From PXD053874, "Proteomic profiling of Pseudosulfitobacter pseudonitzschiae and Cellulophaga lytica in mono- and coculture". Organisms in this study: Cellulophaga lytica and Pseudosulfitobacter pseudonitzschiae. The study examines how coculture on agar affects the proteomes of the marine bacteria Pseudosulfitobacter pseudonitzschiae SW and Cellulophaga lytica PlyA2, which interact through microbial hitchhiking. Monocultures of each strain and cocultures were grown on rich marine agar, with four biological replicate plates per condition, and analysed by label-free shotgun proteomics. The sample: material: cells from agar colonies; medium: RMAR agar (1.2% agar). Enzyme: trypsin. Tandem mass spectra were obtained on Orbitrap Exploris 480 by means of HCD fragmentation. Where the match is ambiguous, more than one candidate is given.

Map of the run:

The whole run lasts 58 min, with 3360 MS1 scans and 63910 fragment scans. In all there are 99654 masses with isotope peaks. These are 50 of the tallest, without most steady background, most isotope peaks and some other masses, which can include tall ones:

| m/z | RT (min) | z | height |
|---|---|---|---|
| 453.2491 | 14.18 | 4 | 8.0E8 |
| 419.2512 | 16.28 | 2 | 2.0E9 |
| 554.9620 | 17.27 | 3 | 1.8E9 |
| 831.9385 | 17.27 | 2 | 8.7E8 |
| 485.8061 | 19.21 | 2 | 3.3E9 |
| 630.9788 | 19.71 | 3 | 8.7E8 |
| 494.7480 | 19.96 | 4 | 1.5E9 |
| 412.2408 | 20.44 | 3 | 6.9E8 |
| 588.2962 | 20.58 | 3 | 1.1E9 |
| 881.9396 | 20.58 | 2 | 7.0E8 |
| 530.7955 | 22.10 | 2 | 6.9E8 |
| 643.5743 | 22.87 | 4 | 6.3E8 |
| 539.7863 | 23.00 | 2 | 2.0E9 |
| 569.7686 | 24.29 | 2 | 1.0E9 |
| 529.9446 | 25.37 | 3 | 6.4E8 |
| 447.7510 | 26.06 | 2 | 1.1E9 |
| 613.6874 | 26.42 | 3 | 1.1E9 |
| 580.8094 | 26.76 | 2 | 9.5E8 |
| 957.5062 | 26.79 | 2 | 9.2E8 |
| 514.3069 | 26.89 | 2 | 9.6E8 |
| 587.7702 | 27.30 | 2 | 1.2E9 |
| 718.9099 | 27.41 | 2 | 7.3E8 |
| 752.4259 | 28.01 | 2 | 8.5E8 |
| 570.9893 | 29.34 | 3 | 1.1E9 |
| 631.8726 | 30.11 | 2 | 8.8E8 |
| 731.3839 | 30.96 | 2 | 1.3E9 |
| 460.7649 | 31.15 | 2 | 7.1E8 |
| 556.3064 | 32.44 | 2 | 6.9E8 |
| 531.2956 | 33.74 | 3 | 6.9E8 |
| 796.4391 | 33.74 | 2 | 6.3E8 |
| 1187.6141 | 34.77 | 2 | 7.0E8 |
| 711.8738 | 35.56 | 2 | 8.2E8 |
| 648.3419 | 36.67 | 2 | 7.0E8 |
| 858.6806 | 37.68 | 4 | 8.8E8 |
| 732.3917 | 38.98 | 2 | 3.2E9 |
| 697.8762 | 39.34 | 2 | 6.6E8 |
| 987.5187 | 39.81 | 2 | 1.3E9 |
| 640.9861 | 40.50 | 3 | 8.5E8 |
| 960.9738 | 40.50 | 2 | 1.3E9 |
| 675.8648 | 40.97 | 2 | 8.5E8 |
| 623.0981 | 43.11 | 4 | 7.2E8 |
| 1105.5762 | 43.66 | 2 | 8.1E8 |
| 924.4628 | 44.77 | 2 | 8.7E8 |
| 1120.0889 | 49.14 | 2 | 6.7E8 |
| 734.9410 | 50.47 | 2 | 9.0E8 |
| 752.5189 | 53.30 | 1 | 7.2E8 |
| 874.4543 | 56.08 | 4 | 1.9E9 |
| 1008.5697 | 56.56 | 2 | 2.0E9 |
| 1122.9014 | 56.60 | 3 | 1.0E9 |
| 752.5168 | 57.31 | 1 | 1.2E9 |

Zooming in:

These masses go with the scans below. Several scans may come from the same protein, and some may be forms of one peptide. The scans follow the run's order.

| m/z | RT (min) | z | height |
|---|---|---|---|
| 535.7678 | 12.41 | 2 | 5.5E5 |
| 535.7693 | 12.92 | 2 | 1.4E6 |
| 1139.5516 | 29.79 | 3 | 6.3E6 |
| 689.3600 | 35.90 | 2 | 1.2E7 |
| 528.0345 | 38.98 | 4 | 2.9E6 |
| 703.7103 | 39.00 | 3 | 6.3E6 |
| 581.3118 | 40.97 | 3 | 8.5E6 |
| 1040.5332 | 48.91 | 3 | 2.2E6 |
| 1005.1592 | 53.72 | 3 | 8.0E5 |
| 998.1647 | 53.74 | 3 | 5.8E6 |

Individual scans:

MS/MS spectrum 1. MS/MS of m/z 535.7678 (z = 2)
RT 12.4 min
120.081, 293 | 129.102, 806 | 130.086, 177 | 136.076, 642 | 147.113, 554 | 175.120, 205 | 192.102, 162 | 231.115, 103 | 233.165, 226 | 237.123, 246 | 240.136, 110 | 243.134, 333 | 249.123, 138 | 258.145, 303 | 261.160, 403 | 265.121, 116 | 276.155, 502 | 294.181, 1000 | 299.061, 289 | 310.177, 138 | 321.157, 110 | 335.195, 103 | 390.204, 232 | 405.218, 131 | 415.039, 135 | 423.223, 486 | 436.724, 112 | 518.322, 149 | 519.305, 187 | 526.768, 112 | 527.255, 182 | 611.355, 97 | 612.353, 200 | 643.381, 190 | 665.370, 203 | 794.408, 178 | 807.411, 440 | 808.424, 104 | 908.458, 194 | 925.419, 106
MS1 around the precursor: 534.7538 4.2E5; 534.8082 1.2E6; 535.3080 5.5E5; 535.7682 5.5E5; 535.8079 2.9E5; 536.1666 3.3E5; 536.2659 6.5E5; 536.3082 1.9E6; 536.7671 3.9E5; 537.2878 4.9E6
First choice: EFEGYAAKR, probability 90%
Protein: Arylsulfatase (Celly_0410, F0RIB9)
Fragment annotation: immonium F at 120.081, immonium Y at 136.076, y1 at 175.120, a2 at 249.123, p-H2O++ at 526.768, p-NH3++ at 527.255, y6 at 665.370, y7 at 794.408

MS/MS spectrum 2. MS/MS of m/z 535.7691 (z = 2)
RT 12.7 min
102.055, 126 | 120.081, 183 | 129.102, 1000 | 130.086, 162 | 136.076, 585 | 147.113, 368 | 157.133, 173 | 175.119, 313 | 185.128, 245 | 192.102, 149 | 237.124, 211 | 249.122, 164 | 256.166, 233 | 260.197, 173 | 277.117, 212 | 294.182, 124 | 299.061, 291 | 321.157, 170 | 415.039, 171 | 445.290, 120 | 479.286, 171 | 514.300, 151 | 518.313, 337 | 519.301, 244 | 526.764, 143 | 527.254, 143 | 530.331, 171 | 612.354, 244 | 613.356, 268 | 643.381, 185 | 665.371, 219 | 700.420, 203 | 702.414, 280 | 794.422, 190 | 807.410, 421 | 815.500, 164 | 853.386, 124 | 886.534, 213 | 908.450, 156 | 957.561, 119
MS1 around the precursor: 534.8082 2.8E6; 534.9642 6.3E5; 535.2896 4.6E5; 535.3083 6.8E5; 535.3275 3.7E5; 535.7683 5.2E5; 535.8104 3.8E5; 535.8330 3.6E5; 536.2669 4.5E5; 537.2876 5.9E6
The same precursor as scan 1 and at about the same time. Recurring here: that scan's y1, y6 and y7.
First choice: EFEGYAAKR, probability 75%; REFEGYAAK, probability 20%
Different peptides fit this precursor.
Protein: Arylsulfatase (Celly_0410, F0RIB9), if the peptide is right
Fragment annotation under the best match: a1 at 102.055, immonium F at 120.081, immonium Y at 136.076, y1 at 175.119, a2 at 249.122, b2 at 277.117, y4 at 445.290, p-H2O++ at 526.764, p-NH3++ at 527.254, y6 at 665.371, y7 at 794.422

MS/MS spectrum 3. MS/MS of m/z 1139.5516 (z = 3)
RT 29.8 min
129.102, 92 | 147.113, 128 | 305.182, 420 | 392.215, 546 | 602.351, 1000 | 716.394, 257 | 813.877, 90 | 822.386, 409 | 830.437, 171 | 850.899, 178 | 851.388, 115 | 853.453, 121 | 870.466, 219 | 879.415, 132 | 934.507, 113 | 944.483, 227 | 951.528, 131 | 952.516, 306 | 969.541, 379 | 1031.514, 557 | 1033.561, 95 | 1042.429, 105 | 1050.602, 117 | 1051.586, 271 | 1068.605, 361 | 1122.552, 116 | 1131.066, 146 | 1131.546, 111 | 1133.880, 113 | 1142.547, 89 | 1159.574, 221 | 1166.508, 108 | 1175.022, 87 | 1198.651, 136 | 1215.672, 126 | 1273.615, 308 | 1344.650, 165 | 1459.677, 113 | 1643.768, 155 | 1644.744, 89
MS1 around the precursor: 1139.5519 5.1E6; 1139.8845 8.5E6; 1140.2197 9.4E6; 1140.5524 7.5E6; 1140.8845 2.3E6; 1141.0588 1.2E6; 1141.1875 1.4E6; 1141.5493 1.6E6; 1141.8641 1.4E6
First choice: QGLDKNTLVVFTNDNGGPSDANQSNNNPLSGTK, probability 99%
Protein: Arylsulfatase (Celly_0410, F0RIB9)
Fragment annotation: y1-H2O at 129.102, y1 at 147.113, y3 at 305.182, y4 at 392.215, y6 at 602.351, y7 at 716.394, y16-NH3++ at 813.877, y16++ at 822.386, y8 at 830.437, y17++ at 850.899, b8 at 870.466, y18++ at 879.415, y9 at 944.483, b9-H2O at 951.528, b9-NH3 at 952.516, b9 at 969.541, y10 at 1031.514, b10-H2O at 1050.602, b10-NH3 at 1051.586, b10 at 1068.605, p-NH3+++ at 1133.880, y11-NH3 at 1142.547, y11 at 1159.574, y23-NH3++ at 1166.508, y23++ at 1175.022, b11-NH3 at 1198.651, b11 at 1215.672, y12 at 1273.615, y13 at 1344.650, y14 at 1459.677, y16 at 1643.768

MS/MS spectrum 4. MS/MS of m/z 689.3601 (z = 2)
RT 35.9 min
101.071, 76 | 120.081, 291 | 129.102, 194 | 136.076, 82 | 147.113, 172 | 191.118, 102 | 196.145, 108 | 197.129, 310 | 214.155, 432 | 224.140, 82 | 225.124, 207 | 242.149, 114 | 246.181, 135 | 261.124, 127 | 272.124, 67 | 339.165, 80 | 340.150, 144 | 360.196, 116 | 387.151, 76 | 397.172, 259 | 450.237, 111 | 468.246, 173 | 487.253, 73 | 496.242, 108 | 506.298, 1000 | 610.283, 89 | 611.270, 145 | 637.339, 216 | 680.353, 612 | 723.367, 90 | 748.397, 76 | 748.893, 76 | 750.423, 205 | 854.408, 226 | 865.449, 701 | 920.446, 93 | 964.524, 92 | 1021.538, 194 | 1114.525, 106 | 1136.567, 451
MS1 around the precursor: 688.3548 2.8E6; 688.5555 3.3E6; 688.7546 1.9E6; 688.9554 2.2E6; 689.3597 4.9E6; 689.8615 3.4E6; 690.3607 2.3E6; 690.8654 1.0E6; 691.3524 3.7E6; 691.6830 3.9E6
First choice: QLDGVDLMPYVK, probability 99%
Protein: Arylsulfatase (Celly_0410, F0RIB9)
Fragment annotation: a1 at 101.071, y1-H2O at 129.102, immonium Y at 136.076, y1 at 147.113, a2 at 214.155, b2-H2O at 224.140, b2-NH3 at 225.124, b2 at 242.149, y2 at 246.181, internal PY at 261.124, internal DGV at 272.124, b3-H2O at 339.165, b3-NH3 at 340.150, internal DGVD at 387.151, b4-NH3 at 397.172, b5-NH3 at 496.242, y4 at 506.298, b6-H2O at 610.283, b6-NH3 at 611.270, y5 at 637.339, p-H2O++ at 680.353, b7-H2O at 723.367, y6 at 750.423, b8-H2O at 854.408, y7 at 865.449, y8 at 964.524, y9 at 1021.538, b10-H2O at 1114.525, y10 at 1136.567

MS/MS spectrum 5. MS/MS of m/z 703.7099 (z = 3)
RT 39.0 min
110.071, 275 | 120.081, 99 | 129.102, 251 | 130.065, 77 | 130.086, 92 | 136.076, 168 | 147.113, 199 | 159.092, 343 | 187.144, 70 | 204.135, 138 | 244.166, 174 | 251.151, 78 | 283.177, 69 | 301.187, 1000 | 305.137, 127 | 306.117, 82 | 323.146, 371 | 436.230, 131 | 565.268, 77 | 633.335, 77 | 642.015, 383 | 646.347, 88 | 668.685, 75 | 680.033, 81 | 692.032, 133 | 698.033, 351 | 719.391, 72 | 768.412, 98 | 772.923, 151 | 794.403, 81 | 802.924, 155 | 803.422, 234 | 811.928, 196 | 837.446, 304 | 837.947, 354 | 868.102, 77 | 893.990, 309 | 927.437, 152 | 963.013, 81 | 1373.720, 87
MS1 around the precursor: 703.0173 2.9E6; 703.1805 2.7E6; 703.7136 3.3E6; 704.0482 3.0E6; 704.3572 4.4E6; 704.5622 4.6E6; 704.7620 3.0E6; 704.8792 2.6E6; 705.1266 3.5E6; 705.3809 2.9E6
First choice: ANHLEGGIRVPFLMSWPGK, probability 99%
Protein: Arylsulfatase (Celly_0410, F0RIB9)
Fragment annotation: immonium H at 110.071, immonium F at 120.081, y1-H2O at 129.102, y1-NH3 at 130.086, y1 at 147.113, immonium W at 159.092, y2 at 204.135, internal HL at 251.151, y3-H2O at 283.177, y3 at 301.187, b3-H2O at 305.137, b3-NH3 at 306.117, b3 at 323.146, b4 at 436.230, b5 at 565.268, y17+++ at 642.015, b12++ at 646.347, y18+++ at 680.033, p-NH3+++ at 698.033, b14++ at 768.412, y14++ at 772.923, b15-H2O++ at 802.924, b15-NH3++ at 803.422, b15++ at 811.928, y15++ at 837.446, y15++ 13C at 837.947, y16++ at 893.990

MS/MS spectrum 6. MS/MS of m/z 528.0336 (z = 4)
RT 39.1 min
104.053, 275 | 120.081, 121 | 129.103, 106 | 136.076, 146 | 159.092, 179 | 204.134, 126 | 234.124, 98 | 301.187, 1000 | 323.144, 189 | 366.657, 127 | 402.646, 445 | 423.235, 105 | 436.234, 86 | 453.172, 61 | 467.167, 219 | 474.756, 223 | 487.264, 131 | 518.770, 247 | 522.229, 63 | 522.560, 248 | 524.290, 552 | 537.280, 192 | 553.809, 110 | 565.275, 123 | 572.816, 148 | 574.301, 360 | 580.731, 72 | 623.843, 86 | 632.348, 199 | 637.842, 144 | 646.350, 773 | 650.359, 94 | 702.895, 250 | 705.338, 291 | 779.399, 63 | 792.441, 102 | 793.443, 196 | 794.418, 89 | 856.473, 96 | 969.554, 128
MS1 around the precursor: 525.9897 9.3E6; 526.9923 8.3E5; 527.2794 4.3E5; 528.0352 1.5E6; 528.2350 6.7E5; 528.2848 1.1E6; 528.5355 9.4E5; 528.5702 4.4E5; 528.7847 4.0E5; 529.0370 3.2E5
The same neutral mass as scan 5, in a different charge state and at about the same time. Shared peaks include that scan's b3, b4, b5, b12++, y2 and y3.
First choice: ANHLEGGIRVPFLMSWPGK, probability 99%
Protein: Arylsulfatase (Celly_0410, F0RIB9)
Fragment annotation: immonium M at 104.053, immonium F at 120.081, y1-H2O at 129.103, immonium W at 159.092, y2 at 204.134, y3 at 301.187, b3 at 323.144, b4 at 436.234, b9++ at 474.756, y4 at 487.264, b10++ at 524.290, a5 at 537.280, b5 at 565.275, b11++ at 572.816, y5 at 574.301, b12-NH3++ at 637.842, b12++ at 646.350, y11-H2O++ at 650.359, b13++ at 702.895, y6 at 705.338

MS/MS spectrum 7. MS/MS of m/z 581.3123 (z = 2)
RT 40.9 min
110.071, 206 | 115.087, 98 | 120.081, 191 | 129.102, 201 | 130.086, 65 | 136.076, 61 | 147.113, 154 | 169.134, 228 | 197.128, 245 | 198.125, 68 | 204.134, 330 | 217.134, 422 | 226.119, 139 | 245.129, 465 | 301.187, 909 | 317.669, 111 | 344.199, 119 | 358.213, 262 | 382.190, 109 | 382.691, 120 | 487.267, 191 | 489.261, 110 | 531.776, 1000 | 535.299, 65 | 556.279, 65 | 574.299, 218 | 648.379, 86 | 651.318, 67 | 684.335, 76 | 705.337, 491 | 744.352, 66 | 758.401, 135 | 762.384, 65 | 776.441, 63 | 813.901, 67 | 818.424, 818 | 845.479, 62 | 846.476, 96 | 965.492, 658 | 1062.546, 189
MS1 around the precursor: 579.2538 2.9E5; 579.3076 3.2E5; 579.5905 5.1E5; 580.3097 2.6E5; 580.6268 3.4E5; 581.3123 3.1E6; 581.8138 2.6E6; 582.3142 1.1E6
Relative to scan 6, this peptide measures about 947.50 Da lighter. Shared peaks include that scan's y2, y3, y4, y5 and y6.
First choice: VPFLMSWPGK, probability 99%
Protein: Arylsulfatase (Celly_0410, F0RIB9)
Fragment annotation: immonium F at 120.081, y1-H2O at 129.102, y1-NH3 at 130.086, y1 at 147.113, a2 at 169.134, b2 at 197.128, y2 at 204.134, internal PF-CO at 217.134, internal PF at 245.129, y3 at 301.187, b3 at 344.199, internal PFL at 358.213, y4 at 487.267, y9++ at 531.776, y5 at 574.299, y6 at 705.337, y7 at 818.424, y8 at 965.492, y9 at 1062.546

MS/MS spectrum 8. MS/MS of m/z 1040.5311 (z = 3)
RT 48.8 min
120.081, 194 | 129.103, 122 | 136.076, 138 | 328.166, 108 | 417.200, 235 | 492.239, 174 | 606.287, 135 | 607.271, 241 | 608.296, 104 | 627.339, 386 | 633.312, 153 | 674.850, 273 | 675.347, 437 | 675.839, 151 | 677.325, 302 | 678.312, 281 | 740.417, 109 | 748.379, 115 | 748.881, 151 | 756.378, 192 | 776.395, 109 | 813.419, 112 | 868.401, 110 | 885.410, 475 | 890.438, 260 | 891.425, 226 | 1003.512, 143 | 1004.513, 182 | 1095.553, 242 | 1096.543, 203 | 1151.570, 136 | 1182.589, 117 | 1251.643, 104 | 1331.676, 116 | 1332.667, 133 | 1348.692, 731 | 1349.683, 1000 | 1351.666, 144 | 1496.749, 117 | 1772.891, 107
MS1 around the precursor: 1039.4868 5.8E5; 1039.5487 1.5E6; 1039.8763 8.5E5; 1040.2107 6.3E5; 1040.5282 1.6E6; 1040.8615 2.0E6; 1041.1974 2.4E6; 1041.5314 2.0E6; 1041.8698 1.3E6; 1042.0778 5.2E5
First choice: KNTTYNYPISTLDLFPTFLNVANGNSSK, probability 99%
Protein: Arylsulfatase (Celly_0410, F0RIB9)
Fragment annotation: immonium F at 120.081, y1-H2O at 129.103, immonium Y at 136.076, internal STLD at 417.200, y5 at 492.239, y6 at 606.287, internal PISTLD at 627.339, b11-H2O++ at 633.312, y13++ at 674.850, y13++ 13C at 675.347, y7 at 677.325, y14++ at 748.379, y14++ 13C at 748.881, b13++ at 756.378, y8 at 776.395, b7 at 885.410, y9 at 890.438, y10 at 1003.512, y19-NH3++ at 1004.513, b9 at 1095.553, b10 at 1182.589, y12 at 1251.643, y13-NH3 at 1331.676, y13 at 1348.692

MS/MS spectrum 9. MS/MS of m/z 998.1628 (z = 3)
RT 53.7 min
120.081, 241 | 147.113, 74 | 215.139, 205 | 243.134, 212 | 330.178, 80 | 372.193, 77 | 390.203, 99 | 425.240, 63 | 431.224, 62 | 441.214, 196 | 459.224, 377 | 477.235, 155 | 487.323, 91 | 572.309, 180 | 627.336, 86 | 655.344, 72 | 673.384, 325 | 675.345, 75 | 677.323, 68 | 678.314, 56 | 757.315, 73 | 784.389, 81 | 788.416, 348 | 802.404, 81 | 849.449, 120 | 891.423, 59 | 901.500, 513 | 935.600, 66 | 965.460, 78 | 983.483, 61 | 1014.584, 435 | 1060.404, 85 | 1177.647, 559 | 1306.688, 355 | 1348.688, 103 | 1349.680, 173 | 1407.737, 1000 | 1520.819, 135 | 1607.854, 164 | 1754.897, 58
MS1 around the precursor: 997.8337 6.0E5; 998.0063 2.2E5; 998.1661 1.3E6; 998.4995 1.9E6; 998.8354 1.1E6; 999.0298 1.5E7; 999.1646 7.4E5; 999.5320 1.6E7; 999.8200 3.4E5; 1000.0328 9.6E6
First choice: NTTYNYPISTLDLFPTFLNVAN[Deamidated]GNSSK, probability 40%; NTTYNYPISTLDLFPTFLN[Deamidated]VANGNSSK, probability 10%; another sequence or form, probability 50%
The doubt is over which residue is modified.
Protein: Arylsulfatase (Celly_0410, F0RIB9), if the peptide is right
Fragment annotation under the best match: immonium F at 120.081, y1 at 147.113, y13++ at 675.345, y7 at 678.314, b6 at 757.315, y9 at 891.423, y13 at 1349.680

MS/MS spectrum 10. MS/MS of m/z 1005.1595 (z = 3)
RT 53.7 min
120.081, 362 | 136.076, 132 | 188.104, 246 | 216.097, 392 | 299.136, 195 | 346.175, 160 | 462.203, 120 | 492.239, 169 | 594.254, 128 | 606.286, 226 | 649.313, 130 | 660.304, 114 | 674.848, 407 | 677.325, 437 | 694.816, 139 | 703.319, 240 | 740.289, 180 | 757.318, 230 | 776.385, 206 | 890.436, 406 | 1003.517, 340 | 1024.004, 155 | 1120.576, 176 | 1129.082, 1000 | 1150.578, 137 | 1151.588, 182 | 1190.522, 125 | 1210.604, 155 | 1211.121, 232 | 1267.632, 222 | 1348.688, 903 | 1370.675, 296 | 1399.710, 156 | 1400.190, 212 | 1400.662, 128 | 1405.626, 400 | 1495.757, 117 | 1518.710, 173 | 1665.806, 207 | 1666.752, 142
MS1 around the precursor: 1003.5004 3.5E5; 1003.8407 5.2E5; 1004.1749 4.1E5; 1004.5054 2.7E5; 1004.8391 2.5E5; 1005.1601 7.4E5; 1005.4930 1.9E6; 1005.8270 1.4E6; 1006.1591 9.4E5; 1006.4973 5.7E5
Compared with scan 8, the neutral mass is about 106.11 Da lighter. Shared peaks include scan 8's y5, y6, y7, y8, y9, y10, y13 and y13++.
First choice: NTTYNYPISTLDLFPTFLNVANGNSSK and a sodium ion in place of a proton (+21.982 Da), position not fixed by the fragments, probability 90%
Protein: Arylsulfatase (Celly_0410, F0RIB9)
Fragment annotation: immonium F at 120.081, immonium Y at 136.076, a2 at 188.104, b2 at 216.097, b3-H2O at 299.136, internal FPT at 346.175, b4-H2O at 462.203, y5 at 492.239, b5 at 594.254, y6 at 606.286, internal PISTLD[Cation:Na] at 649.313, y7-NH3 at 660.304, y13++ at 674.848, y7 at 677.325, b6-NH3 at 740.289, b6 at 757.318, y8 at 776.385, y9 at 890.436, y10 at 1003.517, y19++ at 1024.004, y21-NH3++ at 1120.576, y21++ at 1129.082, y11 at 1150.578, y11 13C at 1151.588, y22++ at 1210.604, y23++ at 1267.632, y13 at 1348.688, b12 at 1405.626, y14 at 1495.757, b13 at 1518.710

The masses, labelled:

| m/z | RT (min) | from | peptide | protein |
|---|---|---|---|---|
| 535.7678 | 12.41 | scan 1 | EFEGYAAKR | Arylsulfatase (F0RIB9) |
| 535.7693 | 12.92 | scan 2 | EFEGYAAKR (uncertain) | Arylsulfatase (F0RIB9), if the peptide is right |
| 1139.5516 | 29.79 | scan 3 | QGLDKNTLVVFTNDNGGPSDANQSNNNPLSGTK | Arylsulfatase (F0RIB9) |
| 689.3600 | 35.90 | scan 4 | QLDGVDLMPYVK | Arylsulfatase (F0RIB9) |
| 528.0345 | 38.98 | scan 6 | ANHLEGGIRVPFLMSWPGK | Arylsulfatase (F0RIB9) |
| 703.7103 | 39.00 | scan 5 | ANHLEGGIRVPFLMSWPGK | Arylsulfatase (F0RIB9) |
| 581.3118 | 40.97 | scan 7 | VPFLMSWPGK | Arylsulfatase (F0RIB9) |
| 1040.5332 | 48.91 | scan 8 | KNTTYNYPISTLDLFPTFLNVANGNSSK | Arylsulfatase (F0RIB9) |
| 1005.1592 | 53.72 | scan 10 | NTTYNYPISTLDLFPTFLNVANGNSSK, carrying a sodium ion in place of a proton (+21.982 Da) at an undetermined site | Arylsulfatase (F0RIB9) |
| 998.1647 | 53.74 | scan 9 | NTTYNYPISTLDLFPTFLNVAN[Deamidated]GNSSK (only a guess) | Arylsulfatase (F0RIB9), if the peptide is right |

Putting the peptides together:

- Scans 1, 3, 4, 5, 6, 7, 8 and 10: 7 peptides of Arylsulfatase (Celly_0410, F0RIB9). These scans cover residues 270-321, 324-351, 354-365 and 448-456 of its 466 residues. Scans 2 and 9 may belong here too.